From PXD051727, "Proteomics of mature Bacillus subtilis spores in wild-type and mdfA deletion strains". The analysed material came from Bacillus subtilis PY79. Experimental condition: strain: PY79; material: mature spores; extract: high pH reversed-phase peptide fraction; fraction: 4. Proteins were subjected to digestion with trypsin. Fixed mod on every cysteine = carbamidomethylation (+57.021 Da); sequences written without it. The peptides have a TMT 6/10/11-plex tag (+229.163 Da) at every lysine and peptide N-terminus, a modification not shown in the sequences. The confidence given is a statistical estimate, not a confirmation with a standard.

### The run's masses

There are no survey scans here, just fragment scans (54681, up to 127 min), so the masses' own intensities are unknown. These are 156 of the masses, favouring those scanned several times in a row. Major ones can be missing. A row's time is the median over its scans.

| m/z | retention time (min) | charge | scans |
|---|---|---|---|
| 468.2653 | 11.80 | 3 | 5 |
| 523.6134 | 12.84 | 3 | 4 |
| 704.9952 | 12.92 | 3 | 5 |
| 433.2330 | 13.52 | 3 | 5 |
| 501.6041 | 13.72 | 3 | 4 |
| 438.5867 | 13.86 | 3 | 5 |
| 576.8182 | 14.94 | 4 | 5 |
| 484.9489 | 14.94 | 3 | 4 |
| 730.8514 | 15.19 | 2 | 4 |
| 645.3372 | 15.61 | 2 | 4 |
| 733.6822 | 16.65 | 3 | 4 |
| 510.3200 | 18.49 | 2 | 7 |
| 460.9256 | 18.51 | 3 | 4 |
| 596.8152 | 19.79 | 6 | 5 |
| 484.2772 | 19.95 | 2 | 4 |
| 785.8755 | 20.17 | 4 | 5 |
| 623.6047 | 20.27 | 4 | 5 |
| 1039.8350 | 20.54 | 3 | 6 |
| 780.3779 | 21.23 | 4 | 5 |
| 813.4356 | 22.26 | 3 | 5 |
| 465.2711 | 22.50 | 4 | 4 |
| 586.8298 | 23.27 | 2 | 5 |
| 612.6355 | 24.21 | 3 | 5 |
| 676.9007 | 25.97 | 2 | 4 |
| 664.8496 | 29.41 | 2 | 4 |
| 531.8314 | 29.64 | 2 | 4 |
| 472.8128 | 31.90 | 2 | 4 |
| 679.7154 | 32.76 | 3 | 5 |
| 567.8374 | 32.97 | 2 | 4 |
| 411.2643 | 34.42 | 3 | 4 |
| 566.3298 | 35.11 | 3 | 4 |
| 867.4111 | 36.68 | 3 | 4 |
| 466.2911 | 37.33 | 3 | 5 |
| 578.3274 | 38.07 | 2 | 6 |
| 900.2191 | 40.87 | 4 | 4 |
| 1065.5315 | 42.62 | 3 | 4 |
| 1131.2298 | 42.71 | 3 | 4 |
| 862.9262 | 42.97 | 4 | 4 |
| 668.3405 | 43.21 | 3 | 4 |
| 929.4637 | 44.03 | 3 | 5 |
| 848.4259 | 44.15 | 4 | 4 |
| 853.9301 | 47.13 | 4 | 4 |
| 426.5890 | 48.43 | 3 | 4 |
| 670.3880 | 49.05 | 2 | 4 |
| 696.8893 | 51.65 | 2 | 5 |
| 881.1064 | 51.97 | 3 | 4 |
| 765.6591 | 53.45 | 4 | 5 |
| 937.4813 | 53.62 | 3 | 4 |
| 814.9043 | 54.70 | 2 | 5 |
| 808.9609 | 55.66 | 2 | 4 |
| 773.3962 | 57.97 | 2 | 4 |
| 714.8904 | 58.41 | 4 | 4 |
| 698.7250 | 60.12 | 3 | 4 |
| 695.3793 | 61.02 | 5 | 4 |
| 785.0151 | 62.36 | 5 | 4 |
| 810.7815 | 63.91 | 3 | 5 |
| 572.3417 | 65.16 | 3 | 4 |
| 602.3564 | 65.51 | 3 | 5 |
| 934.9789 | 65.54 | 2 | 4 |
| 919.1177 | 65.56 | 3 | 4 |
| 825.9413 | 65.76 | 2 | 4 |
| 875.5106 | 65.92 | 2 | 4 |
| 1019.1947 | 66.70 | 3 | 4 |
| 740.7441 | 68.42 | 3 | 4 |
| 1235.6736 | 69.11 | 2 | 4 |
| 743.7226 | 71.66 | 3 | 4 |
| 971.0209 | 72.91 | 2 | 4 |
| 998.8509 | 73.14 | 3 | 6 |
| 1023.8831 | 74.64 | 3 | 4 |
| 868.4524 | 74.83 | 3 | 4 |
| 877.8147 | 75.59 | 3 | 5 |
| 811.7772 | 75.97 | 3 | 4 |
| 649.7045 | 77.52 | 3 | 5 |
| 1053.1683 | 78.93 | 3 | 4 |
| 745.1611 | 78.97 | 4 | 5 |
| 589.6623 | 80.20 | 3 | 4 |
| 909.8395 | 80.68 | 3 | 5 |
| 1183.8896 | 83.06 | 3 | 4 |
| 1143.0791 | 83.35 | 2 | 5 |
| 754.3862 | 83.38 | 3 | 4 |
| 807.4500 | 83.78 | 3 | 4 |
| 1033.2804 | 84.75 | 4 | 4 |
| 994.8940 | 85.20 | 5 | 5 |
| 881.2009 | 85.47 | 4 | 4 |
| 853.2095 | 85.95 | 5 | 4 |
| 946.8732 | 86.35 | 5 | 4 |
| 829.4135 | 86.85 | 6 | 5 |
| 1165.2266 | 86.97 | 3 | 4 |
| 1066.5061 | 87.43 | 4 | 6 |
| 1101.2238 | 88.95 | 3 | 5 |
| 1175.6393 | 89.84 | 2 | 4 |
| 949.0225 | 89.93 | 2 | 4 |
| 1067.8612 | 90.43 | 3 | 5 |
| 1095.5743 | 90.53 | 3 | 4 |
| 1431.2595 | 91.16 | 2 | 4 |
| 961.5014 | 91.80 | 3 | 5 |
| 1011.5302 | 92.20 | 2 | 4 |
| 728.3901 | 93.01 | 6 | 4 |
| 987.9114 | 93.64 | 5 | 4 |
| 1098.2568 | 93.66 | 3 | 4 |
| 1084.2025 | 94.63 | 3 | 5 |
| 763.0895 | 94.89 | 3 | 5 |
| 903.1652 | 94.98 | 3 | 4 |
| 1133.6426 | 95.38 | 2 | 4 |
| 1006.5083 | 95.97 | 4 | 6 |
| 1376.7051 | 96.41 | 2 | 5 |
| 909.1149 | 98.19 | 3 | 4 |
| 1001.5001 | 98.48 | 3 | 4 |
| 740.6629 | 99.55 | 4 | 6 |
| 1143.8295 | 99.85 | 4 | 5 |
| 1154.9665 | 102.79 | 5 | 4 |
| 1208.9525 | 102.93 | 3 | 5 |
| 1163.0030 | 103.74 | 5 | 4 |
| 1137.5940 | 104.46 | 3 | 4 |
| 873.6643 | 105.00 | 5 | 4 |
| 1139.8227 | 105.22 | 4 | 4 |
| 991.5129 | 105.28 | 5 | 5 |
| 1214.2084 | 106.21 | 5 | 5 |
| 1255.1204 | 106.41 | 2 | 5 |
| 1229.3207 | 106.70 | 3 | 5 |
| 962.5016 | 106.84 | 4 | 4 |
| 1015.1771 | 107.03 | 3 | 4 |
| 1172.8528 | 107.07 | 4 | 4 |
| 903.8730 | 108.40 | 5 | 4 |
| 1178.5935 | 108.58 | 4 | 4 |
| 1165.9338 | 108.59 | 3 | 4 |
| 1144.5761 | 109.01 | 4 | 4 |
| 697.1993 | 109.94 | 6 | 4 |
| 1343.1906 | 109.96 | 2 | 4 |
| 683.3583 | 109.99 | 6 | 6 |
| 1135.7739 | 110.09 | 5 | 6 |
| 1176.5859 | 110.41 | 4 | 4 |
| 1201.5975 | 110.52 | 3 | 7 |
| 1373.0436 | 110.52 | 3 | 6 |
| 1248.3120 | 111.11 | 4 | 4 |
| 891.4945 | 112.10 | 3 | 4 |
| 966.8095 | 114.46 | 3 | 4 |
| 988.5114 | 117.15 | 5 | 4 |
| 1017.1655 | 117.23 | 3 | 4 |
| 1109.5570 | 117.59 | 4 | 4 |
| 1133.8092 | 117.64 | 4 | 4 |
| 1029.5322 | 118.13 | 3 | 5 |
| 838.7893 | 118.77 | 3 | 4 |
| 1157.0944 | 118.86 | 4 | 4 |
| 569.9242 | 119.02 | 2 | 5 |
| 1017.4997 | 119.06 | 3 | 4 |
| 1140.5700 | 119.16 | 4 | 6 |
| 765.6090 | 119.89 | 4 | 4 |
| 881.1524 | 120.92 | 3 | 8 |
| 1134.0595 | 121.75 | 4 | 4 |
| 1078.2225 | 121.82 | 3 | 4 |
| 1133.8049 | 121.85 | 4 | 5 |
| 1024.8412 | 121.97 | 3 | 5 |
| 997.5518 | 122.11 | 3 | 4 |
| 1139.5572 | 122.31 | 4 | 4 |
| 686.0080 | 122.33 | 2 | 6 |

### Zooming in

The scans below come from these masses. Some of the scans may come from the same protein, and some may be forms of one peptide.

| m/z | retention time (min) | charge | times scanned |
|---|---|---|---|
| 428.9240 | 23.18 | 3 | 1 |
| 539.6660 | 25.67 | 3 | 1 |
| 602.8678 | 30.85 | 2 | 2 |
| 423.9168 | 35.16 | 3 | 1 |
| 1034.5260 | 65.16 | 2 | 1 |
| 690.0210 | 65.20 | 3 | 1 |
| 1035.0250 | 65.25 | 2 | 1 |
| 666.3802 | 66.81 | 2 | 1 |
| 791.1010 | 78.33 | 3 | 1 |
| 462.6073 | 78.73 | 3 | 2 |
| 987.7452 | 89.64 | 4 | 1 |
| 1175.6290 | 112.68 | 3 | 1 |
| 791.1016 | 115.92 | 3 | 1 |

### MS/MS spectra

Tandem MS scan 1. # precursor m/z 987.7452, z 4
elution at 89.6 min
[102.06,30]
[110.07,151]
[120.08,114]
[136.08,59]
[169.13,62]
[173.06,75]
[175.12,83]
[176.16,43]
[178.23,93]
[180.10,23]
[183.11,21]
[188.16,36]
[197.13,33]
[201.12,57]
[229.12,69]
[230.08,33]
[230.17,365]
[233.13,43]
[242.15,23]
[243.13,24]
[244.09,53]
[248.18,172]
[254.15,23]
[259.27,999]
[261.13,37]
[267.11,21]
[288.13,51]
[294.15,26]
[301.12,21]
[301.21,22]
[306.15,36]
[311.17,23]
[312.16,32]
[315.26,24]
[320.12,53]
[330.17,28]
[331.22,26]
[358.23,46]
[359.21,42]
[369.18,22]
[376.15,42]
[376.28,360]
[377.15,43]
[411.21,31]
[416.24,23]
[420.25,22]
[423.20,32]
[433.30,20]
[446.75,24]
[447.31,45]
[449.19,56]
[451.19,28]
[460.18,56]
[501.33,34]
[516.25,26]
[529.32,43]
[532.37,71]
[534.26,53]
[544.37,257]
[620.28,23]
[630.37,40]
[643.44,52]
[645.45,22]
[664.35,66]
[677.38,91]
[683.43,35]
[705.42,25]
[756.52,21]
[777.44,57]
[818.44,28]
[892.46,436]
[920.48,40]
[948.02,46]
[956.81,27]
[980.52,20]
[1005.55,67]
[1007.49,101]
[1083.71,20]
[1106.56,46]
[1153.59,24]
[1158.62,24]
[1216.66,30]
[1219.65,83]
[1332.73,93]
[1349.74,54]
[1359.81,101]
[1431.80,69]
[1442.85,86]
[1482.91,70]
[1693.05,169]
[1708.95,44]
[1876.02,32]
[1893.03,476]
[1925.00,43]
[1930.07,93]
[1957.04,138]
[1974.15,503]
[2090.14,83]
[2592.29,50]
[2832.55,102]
Proposed peptide: unidentified

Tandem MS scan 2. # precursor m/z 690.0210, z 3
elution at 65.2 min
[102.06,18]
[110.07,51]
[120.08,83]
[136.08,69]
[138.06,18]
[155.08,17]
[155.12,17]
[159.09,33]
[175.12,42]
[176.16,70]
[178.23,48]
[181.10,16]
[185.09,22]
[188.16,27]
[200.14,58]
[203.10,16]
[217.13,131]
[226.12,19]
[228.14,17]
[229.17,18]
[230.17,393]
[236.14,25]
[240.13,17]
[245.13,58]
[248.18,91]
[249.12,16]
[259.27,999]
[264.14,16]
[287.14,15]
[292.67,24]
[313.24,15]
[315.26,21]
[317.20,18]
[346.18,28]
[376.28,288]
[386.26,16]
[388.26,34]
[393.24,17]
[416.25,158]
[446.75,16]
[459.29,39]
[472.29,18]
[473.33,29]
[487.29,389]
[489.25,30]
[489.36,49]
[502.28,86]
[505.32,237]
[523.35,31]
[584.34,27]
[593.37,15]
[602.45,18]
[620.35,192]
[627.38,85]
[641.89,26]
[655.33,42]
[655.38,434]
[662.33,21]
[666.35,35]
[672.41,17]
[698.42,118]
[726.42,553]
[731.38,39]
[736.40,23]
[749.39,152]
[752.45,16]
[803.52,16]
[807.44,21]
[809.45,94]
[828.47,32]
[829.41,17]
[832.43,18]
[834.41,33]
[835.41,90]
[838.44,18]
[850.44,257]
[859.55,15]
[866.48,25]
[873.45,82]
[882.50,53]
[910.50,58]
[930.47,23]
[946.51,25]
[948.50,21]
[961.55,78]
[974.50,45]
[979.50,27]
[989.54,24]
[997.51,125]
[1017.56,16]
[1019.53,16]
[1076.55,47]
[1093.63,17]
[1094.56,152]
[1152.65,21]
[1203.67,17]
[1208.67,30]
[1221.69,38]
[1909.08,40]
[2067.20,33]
Proposed peptide: WAPAAM(ox)TPFTEDEK
Reliability: secure, 99%
From: Lactate utilization protein B (lutB, O07021)
Peaks accounted for: 102.06 (immonium E) | 120.08 (immonium F) | 159.09 (immonium W) | 217.13 (int(PF-CO)) | 230.17 (intact tag) | 240.13 (int(APA)) | 245.13 (int(PF)) | 249.12 (int(FT)) | 346.18 (int(TPF)) | 376.28 (y1) | 388.26 (a1) | 416.25 (b1) | 459.29 (a2) | 487.29 (b2) | 505.32 (y2) | 584.34 (b3) | 620.35 (y3) | 627.38 (a4) | 655.38 (b4) | 698.42 (a5) | 726.42 (b5) | 731.38 (y4-H2O) | 749.39 (y4) | 809.45 (b6-CH4SO) | 832.43 (y5-H2O) | 850.44 (y5) | 873.45 (b6) | 910.50 (b7-CH4SO) | 946.51 (a7) | 974.50 (b7) | 979.50 (y6-H2O) | 997.51 (y6) | 1076.55 (y7-H2O) | 1094.56 (y7)

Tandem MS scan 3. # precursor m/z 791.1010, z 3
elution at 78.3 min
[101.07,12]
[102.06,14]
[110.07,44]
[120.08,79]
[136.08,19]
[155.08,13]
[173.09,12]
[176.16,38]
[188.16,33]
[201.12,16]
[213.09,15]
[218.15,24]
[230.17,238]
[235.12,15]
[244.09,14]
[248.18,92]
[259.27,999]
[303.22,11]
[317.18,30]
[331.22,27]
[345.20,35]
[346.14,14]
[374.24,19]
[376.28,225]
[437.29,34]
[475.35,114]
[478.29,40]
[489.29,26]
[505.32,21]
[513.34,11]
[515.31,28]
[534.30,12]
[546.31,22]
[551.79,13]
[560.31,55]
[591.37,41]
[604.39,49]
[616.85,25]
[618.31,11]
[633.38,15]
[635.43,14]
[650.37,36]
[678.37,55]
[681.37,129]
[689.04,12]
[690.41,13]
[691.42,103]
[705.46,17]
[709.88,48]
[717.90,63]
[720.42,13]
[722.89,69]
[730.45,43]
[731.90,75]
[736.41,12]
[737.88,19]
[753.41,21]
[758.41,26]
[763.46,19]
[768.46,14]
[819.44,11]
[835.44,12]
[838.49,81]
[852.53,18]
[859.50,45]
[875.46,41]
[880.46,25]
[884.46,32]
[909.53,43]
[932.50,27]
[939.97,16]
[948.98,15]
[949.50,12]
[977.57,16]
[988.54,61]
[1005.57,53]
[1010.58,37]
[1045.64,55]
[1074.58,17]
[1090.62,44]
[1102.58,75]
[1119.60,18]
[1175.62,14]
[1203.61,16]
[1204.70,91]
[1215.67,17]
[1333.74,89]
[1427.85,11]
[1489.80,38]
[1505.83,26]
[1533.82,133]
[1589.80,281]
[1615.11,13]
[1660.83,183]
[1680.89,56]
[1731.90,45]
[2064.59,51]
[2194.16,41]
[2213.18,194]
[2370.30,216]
Proposed peptide: TFLREENLETAFSEVK
Reliability: secure, 99%
From: 1-phosphofructokinase (fruK, O31714)
Peaks accounted for: 102.06 (immonium E) | 120.08 (immonium F) | 230.17 (intact tag) | 303.22 (a1) | 331.22 (b1) | 374.24 (b4++) | 376.28 (y1) | 475.35 (y2) | 478.29 (b2) | 546.31 (int(FLRE)) | 551.79 (b7-NH3++) | 560.31 (b7++) | 591.37 (b3) | 604.39 (y3) | 616.85 (b8++) | 681.37 (b9++) | 691.42 (y4) | 722.89 (b10-H2O++) | 730.45 (b4-NH3) | 731.90 (b10++) | 758.41 (b11-H2O++) | 838.49 (y5) | 859.50 (b5-NH3) | 875.46 (b13-H2O++) | 884.46 (b13++) | 909.53 (y6) | 939.97 (b14-H2O++) | 948.98 (b14++) | 977.57 (a6) | 988.54 (b6-NH3) | 1005.57 (b6) | 1010.58 (y7) | 1102.58 (b7-NH3) | 1119.60 (b7) | 1215.67 (b8-NH3) | 1505.83 (a11) | 1533.82 (b11) | 1680.89 (b12)

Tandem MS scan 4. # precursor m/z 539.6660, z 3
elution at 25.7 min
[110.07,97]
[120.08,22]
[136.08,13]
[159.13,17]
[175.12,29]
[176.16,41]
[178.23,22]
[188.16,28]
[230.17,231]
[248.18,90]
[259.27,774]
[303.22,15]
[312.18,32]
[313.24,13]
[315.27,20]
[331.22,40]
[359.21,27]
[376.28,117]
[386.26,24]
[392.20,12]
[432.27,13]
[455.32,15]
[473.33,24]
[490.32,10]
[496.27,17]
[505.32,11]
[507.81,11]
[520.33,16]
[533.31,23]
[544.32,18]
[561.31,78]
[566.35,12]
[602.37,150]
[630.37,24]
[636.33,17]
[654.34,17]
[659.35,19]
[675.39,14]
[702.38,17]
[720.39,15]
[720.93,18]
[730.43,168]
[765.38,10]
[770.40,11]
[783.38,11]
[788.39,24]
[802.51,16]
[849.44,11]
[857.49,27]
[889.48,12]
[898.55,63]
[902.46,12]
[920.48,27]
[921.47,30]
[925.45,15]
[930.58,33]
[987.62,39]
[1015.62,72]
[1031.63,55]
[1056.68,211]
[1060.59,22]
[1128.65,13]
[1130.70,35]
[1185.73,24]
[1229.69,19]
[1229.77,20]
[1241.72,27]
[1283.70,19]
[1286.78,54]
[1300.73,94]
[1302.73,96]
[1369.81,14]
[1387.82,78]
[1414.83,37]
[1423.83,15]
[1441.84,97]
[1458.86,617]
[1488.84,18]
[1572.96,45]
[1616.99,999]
Proposed peptide: TTEPKPEK
Reliability: secure, 99%
From: Putative propionyl-CoA carboxylase beta chain (yqjD, P54541)
Peaks accounted for: 230.17 (intact tag) | 303.22 (a1) | 331.22 (b1) | 376.28 (y1) | 432.27 (b2) | 505.32 (y2) | 520.33 (y5-NH3++) | 533.31 (a3) | 561.31 (b3) | 602.37 (y3) | 987.62 (a5) | 1015.62 (b5) | 1056.68 (y5) | 1185.73 (y6) | 1241.72 (b7) | 1286.78 (y7) | 1616.99 (precursor)

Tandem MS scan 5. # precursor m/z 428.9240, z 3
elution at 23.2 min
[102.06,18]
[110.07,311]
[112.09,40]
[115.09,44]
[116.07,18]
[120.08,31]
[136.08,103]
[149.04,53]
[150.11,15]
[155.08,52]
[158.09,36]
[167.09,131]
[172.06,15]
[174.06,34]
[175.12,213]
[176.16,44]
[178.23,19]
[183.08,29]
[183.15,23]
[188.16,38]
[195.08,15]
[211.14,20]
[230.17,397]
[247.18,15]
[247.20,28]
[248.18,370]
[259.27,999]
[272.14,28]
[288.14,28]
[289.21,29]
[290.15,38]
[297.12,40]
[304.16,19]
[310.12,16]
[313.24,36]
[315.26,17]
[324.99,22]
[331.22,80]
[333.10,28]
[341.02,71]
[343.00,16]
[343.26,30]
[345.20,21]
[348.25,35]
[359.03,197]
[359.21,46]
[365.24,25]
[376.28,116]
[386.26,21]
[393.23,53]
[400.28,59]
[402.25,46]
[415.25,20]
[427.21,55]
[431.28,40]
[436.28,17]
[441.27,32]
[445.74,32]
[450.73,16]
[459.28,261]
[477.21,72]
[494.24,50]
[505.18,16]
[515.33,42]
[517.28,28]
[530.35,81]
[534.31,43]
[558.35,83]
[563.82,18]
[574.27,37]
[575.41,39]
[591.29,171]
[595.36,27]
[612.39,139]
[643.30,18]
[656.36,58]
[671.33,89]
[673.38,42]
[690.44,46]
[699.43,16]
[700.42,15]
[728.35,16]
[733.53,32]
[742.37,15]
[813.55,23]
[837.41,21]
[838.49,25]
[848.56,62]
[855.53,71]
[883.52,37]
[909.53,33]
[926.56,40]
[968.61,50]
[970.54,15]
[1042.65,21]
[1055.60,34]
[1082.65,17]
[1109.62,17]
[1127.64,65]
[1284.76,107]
Proposed peptide: EASRPLLNR
Reliability: secure, 99%
From: Putative propionyl-CoA carboxylase beta chain (yqjD, P54541)
Peaks accounted for: 102.06 (immonium E) | 112.09 (immonium R-NH3) | 158.09 (y1-NH3) | 175.12 (y1) | 230.17 (intact tag) | 272.14 (y2-NH3) | 331.22 (a1) | 359.21 (b1) | 402.25 (y3) | 515.33 (y4) | 517.28 (b3) | 595.36 (y5-NH3) | 612.39 (y5) | 656.36 (b4-NH3) | 673.38 (b4) | 838.49 (y7-NH3) | 855.53 (y7) | 883.52 (b6) | 909.53 (y8-NH3) | 926.56 (y8) | 1284.76 (precursor)

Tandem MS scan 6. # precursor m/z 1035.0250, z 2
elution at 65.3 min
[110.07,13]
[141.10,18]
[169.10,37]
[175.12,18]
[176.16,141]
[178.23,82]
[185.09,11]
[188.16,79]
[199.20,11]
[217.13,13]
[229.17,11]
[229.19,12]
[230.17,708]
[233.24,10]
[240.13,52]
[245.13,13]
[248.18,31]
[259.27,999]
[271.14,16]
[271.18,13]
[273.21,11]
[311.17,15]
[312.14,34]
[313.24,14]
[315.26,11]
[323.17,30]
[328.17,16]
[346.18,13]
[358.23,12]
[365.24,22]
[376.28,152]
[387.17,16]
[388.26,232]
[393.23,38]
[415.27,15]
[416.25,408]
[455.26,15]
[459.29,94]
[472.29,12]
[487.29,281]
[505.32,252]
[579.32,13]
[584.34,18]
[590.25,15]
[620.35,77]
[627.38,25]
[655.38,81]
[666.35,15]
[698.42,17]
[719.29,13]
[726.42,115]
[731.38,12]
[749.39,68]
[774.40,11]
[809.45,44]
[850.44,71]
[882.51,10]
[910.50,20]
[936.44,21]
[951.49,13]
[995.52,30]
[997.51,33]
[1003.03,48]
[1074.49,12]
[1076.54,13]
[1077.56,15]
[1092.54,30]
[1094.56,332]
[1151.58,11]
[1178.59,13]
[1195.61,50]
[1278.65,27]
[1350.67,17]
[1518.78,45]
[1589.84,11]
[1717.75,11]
Proposed peptide: WAPAAM(ox)TPFTEDEK at M+1
Reliability: secure, 99%
From: Lactate utilization protein B (lutB, O07021)
Peaks accounted for: 141.10 (int(AP-CO)) | 169.10 (int(AP)) | 217.13 (int(PF-CO)) | 230.17 (intact tag) | 240.13 (int(APA)) | 245.13 (int(PF)) | 311.17 (int(APAA)) | 328.17 (int(TPF-H2O)) | 346.18 (int(TPF)) | 376.28 (y1) | 387.17 (int(PAAM(ox))) | 388.26 (a1) | 416.25 (b1) | 459.29 (a2) | 487.29 (b2) | 505.32 (y2) | 584.34 (b3) | 590.25 (int(PFTED)) | 620.35 (y3) | 627.38 (a4) | 655.38 (b4) | 698.42 (a5) | 719.29 (int(PFTEDE)) | 726.42 (b5) | 731.38 (y4-H2O) | 749.39 (y4) | 809.45 (b6-CH4SO) | 850.44 (y5) | 910.50 (b7-CH4SO) | 997.51 (y6) | 1076.54 (y7-H2O) | 1094.56 (y7) | 1178.59 (y8-NH3) | 1195.61 (y8) | 1278.65 (y9-CH4SO)

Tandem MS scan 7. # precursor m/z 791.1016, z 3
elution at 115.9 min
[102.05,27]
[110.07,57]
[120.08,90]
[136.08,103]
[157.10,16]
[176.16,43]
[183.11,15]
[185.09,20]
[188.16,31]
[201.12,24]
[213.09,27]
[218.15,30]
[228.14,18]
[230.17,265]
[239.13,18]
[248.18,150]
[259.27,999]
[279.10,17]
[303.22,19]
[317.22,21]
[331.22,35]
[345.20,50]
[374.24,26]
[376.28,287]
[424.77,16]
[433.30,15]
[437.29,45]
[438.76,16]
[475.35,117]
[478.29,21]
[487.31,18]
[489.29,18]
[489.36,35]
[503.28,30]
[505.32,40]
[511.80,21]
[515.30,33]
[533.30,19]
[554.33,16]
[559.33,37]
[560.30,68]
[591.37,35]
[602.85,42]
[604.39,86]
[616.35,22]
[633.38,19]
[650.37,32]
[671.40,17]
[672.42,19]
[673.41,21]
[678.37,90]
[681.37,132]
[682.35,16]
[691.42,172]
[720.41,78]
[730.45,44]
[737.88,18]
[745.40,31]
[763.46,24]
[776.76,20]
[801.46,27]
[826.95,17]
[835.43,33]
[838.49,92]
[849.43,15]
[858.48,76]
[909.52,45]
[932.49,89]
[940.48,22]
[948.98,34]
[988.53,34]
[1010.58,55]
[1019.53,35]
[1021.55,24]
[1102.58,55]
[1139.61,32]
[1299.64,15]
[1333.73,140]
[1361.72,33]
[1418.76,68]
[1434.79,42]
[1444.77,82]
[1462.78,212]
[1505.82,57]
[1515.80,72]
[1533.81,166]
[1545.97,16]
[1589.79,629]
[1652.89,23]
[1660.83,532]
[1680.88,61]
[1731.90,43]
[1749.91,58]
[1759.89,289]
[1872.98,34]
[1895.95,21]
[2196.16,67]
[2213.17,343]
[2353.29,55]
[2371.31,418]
Same precursor as scan 3, but 38 min later. Shared peaks include that scan's b14++, y1, y2, y3, y4, y5, y6 and y7.
Proposed peptide: TFLREENLETAFSEVK
Reliability: secure, 99%
From: 1-phosphofructokinase (fruK, O31714)
Peaks accounted for: 102.05 (immonium E) | 120.08 (immonium F) | 230.17 (intact tag) | 303.22 (a1) | 331.22 (b1) | 374.24 (b4++) | 376.28 (y1) | 438.76 (b5++) | 475.35 (y2) | 478.29 (b2) | 503.28 (b6++) | 560.30 (b7++) | 591.37 (b3) | 604.39 (y3) | 673.41 (y4-H2O) | 681.37 (b9++) | 691.42 (y4) | 730.45 (b4-NH3) | 838.49 (y5) | 909.52 (y6) | 948.98 (b14++) | 988.53 (b6-NH3) | 1010.58 (y7) | 1102.58 (b7-NH3) | 1139.61 (y8) | 1333.73 (a9) | 1361.72 (b9) | 1444.77 (b10-H2O) | 1462.78 (b10) | 1505.82 (a11) | 1515.80 (b11-H2O) | 1533.81 (b11) | 1652.89 (a12) | 1680.88 (b12) | 1749.91 (b13-H2O) | 2371.31 (precursor)

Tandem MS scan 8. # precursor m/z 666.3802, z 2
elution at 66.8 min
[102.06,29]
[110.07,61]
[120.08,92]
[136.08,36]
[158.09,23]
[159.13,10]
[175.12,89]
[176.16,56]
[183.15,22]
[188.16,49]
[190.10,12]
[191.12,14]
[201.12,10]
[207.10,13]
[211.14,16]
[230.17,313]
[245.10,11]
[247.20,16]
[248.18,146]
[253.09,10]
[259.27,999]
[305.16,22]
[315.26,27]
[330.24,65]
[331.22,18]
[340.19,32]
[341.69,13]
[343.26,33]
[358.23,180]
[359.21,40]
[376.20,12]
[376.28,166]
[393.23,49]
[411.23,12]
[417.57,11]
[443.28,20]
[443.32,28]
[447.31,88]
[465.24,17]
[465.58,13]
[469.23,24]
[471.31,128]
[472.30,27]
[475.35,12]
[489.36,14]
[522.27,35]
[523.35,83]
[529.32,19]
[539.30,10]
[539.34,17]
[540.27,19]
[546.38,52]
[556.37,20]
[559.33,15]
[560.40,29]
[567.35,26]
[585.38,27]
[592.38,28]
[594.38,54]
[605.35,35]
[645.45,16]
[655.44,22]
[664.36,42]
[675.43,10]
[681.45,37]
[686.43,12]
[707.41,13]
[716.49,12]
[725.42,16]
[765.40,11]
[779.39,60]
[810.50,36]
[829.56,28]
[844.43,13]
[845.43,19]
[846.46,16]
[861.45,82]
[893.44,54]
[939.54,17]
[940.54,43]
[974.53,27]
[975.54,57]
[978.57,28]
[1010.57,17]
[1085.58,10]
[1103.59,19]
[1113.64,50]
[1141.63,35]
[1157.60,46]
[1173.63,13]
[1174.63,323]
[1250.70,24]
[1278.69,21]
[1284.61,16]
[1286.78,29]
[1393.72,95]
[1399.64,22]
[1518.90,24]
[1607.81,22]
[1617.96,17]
Proposed peptide: QLPLEEAFR
Reliability: secure, 99%
From: 1-phosphofructokinase (fruK, O31714)
Peaks accounted for: 102.06 (immonium E) | 120.08 (immonium F) | 158.09 (y1-NH3) | 175.12 (y1) | 230.17 (intact tag) | 305.16 (y2-NH3) | 330.24 (a1) | 358.23 (b1) | 376.20 (y3-NH3) | 393.23 (y3) | 443.32 (a2) | 471.31 (b2) | 522.27 (y4) | 681.45 (b4) | 810.50 (b5) | 861.45 (y7) | 939.54 (b6) | 974.53 (y8) | 1010.57 (b7)

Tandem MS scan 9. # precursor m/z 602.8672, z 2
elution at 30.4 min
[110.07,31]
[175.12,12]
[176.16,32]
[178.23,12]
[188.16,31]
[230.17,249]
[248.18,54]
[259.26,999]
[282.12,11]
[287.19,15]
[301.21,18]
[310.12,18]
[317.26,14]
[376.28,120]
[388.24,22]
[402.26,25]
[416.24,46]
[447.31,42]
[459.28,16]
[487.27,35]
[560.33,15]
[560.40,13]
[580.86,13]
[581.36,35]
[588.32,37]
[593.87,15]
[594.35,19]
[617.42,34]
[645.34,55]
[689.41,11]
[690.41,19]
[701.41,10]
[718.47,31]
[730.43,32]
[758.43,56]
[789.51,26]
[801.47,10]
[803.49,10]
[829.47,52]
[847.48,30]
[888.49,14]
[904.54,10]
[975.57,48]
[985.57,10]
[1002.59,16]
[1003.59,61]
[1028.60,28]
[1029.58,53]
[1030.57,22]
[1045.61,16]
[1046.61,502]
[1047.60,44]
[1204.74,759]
Proposed peptide: GEATGLAK
Reliability: secure, 99%
From: Phosphate-binding protein PstS (pstS, P46338)
Peaks accounted for: 230.17 (intact tag) | 287.19 (b1) | 376.28 (y1) | 388.24 (a2) | 416.24 (b2) | 447.31 (y2) | 459.28 (a3) | 487.27 (b3) | 560.33 (a4) | 560.40 (y3) | 588.32 (b4) | 593.87 (precursor-H2O++) | 594.35 (precursor-NH3++) | 617.42 (y4) | 645.34 (b5) | 718.47 (y5) | 730.43 (a6) | 758.43 (b6) | 789.51 (y6) | 801.47 (a7) | 829.47 (b7) | 1204.74 (precursor)

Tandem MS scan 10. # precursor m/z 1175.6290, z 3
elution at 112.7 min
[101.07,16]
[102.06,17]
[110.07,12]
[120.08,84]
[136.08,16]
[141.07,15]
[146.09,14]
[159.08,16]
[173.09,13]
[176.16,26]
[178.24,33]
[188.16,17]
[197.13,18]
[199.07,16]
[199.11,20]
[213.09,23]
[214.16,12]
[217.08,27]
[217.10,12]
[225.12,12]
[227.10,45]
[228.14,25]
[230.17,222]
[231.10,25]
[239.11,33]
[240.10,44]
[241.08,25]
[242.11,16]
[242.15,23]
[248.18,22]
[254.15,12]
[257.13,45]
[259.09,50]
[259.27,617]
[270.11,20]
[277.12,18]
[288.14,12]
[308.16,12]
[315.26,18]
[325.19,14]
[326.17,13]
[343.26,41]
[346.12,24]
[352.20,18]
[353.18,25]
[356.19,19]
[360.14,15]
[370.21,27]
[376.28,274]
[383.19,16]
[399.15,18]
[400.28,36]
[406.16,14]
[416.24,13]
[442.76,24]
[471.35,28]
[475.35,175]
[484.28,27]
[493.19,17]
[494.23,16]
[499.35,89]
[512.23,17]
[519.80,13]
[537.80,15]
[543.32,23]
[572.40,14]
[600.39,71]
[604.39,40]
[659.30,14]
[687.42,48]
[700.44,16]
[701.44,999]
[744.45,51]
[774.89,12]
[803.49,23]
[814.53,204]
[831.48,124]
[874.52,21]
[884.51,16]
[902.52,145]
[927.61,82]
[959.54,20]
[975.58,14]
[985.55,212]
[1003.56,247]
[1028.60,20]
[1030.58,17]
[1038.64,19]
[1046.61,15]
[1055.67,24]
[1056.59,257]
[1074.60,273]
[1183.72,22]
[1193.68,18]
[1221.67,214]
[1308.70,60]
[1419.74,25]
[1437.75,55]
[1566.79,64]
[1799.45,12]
Proposed peptide: LGVTSGSATAFSEELGTEEFVQQLLPEVK
Reliability: secure, 99%
From: 1-phosphofructokinase (fruK, O31714)
Peaks accounted for: 101.07 (immonium Q) | 102.06 (immonium E) | 120.08 (immonium F) | 141.07 (int(SA-H2O)) | 159.08 (int(SA)) | 173.09 (int(AT)) | 199.07 (int(SE-H2O)) | 199.11 (int(PE-CO)) | 213.09 (int(TE-H2O)) | 214.16 (int(QL-CO)) | 217.08 (int(SE)) | 227.10 (int(PE)) | 228.14 (int(VQ)) | 230.17 (intact tag) | 231.10 (int(TE)) | 241.08 (int(EE-H2O)) | 242.15 (int(QL)) | 257.13 (int(QQ)) | 259.09 (int(EE)) | 277.12 (int(EF)) | 308.16 (int(PEV-H2O)) | 315.26 (a1) | 326.17 (int(PEV)) | 343.26 (b1) | 346.12 (int(SEE)) | 356.19 (int(VQQ)) | 360.14 (int(TEE)) | 370.21 (int(QQL)) | 376.28 (y1) | 400.28 (b2) | 406.16 (int(EEF)) | 471.35 (a3) | 475.35 (y2) | 493.19 (int(FSEE)) | 499.35 (b3) | 572.40 (a4) | 600.39 (b4) | 604.39 (y3) | 687.42 (b5) | 701.44 (y4) | 744.45 (b6) | 803.49 (a7) | 814.53 (y5) | 831.48 (b7) | 874.52 (a8) | 884.51 (b8-H2O) | 902.52 (b8) | 927.61 (y6) | 975.58 (a9) | 985.55 (b9-H2O) | 1003.56 (b9) | 1038.64 (y7-NH3) | 1046.61 (a10) | 1055.67 (y7) | 1056.59 (b10-H2O) | 1074.60 (b10) | 1183.72 (y8) | 1193.68 (a11) | 1221.67 (b11) | 1308.70 (b12) | 1419.74 (y24++) | 1437.75 (b13) | 1566.79 (b14)

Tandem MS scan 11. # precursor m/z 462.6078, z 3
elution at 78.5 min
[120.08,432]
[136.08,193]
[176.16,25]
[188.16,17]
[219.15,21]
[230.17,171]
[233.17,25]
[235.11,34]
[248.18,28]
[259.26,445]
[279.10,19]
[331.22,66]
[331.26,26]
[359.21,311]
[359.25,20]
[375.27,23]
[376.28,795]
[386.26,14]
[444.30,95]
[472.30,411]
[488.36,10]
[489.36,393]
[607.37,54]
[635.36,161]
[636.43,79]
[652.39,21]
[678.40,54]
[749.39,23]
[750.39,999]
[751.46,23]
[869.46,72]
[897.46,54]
Proposed peptide: EFLDYLK
Reliability: outside chance, 30%
From: Phosphate-binding protein PstS (pstS, P46338), if the peptide is right
Peaks accounted for: 120.08 (immonium F) | 136.08 (immonium Y) | 230.17 (intact tag) | 279.10 (int(DY)) | 331.22 (a1) | 359.21 (b1) | 359.25 (y1-NH3) | 376.28 (y1) | 489.36 (y2) | 869.46 (a5) | 897.46 (b5)

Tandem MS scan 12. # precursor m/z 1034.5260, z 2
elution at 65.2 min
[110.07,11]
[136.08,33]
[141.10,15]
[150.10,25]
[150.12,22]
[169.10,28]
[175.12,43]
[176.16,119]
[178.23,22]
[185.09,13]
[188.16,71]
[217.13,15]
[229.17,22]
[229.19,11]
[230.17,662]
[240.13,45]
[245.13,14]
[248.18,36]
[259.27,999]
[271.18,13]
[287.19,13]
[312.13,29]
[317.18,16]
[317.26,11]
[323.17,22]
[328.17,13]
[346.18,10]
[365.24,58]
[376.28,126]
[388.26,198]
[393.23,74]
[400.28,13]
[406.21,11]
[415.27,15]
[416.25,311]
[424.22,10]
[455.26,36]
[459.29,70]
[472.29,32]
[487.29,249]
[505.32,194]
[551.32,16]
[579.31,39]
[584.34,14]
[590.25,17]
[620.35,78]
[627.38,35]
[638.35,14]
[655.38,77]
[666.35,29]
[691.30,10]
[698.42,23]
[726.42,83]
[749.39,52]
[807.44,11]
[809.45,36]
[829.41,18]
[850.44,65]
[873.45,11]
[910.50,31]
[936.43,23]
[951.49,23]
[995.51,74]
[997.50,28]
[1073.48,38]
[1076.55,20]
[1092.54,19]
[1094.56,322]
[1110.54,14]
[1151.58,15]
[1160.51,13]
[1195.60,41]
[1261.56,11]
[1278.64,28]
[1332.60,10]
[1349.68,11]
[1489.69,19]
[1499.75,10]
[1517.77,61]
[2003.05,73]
The same neutral mass as scan 2, in a different charge state and at about the same time. The peaks in common include scan 2's b6, y1, y2, y3, y4, y5, y6 and y7.
Proposed peptide: WAPAAM(ox)TPFTEDEK
Reliability: secure, 99%
From: Lactate utilization protein B (lutB, O07021)
Peaks accounted for: 230.17 (intact tag) | 240.13 (int(APA)) | 328.17 (int(TPF-H2O)) | 346.18 (int(TPF)) | 376.28 (y1) | 388.26 (a1) | 416.25 (b1) | 459.29 (a2) | 487.29 (b2) | 505.32 (y2) | 584.34 (b3) | 590.25 (int(PFTED)) | 620.35 (y3) | 627.38 (a4) | 655.38 (b4) | 698.42 (a5) | 726.42 (b5) | 749.39 (y4) | 809.45 (b6-CH4SO) | 850.44 (y5) | 873.45 (b6) | 910.50 (b7-CH4SO) | 997.50 (y6) | 1076.55 (y7-H2O) | 1094.56 (y7) | 1195.60 (y8) | 1278.64 (y9-CH4SO) | 1349.68 (y10-CH4SO) | 1499.75 (b12-CH4SO) | 1517.77 (y12-CH4SO)
Looks chimeric with: YWSYEDSTAYTPSIR/2 at m/z 1034.50, with 175.12 (y1) | 472.29 (y4) | 579.31 (b2) | 666.35 (b3) | 807.44 (y7) | 829.41 (b4) | 995.51 (y9) | 1073.48 (b6) | 1110.54 (y10) | 1160.51 (b7) | 1261.56 (b8) | 1332.60 (b9) | 1489.69 (y13)

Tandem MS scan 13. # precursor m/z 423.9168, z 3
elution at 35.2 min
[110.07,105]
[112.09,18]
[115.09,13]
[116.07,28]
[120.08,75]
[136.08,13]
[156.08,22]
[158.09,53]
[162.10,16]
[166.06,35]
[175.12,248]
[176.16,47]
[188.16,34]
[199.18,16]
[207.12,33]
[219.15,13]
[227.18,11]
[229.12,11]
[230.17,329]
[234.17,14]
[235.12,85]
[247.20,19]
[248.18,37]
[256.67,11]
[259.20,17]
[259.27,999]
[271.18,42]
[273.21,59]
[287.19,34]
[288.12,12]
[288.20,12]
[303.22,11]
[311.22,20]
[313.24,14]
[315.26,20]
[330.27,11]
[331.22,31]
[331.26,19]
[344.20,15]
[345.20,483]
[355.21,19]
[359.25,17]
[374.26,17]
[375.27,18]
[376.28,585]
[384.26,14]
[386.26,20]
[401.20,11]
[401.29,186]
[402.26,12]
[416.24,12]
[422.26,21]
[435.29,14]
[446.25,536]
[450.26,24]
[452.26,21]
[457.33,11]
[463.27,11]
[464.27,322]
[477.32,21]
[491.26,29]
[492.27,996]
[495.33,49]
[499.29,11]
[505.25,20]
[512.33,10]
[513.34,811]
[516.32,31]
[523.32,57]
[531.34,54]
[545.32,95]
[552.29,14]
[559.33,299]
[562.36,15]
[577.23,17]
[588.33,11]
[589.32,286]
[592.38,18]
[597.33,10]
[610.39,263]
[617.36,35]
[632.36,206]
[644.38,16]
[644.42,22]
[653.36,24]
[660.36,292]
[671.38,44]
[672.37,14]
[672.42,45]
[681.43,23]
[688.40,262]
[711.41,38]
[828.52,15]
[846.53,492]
Proposed peptide: DFPAPHK
Reliability: secure, 99%
From: Lactate utilization protein B (lutB, O07021)
Peaks accounted for: 110.07 (immonium H) | 120.08 (immonium F) | 207.12 (int(PH-CO)) | 230.17 (intact tag) | 235.12 (int(PH)) | 345.20 (b1) | 359.25 (y1-NH3) | 376.28 (y1) | 464.27 (a2) | 492.27 (b2) | 495.33 (y2-H2O) | 513.34 (y2) | 589.32 (b3) | 592.38 (y3-H2O) | 610.39 (y3) | 632.36 (a4) | 660.36 (b4) | 681.43 (y4)

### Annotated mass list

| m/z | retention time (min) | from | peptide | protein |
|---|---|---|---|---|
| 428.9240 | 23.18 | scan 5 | EASRPLLNR | yqjD |
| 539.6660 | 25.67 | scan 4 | TTEPKPEK | yqjD |
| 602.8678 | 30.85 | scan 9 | GEATGLAK | pstS |
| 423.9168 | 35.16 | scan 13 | DFPAPHK | lutB |
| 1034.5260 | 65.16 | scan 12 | WAPAAM(ox)TPFTEDEK | lutB |
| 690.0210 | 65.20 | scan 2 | WAPAAM(ox)TPFTEDEK | lutB |
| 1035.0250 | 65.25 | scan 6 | WAPAAM(ox)TPFTEDEK at M+1 | lutB |
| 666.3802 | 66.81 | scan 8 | QLPLEEAFR | fruK |
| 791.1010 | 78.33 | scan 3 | TFLREENLETAFSEVK | fruK |
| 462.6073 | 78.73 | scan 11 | EFLDYLK (only a guess) | pstS, if the peptide is right |
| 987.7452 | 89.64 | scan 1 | not assigned | - |
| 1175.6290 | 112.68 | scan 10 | LGVTSGSATAFSEELGTEEFVQQLLPEVK | fruK |
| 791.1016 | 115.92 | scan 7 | TFLREENLETAFSEVK | fruK |

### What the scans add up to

- Scans 2, 6, 12 and 13: 2 peptides of Lactate utilization protein B (lutB, O07021). These scans cover residues 424-437 and 453-459 of its 479 residues.
- Scans 3, 7, 8 and 10: 3 peptides of 1-phosphofructokinase (fruK, O31714). These scans cover residues 69-84 and 262-299 of its 303 residues.
- Scans 4 and 5: 2 peptides of Putative propionyl-CoA carboxylase beta chain (yqjD, P54541). These scans cover residues 248-264 of its 507 residues.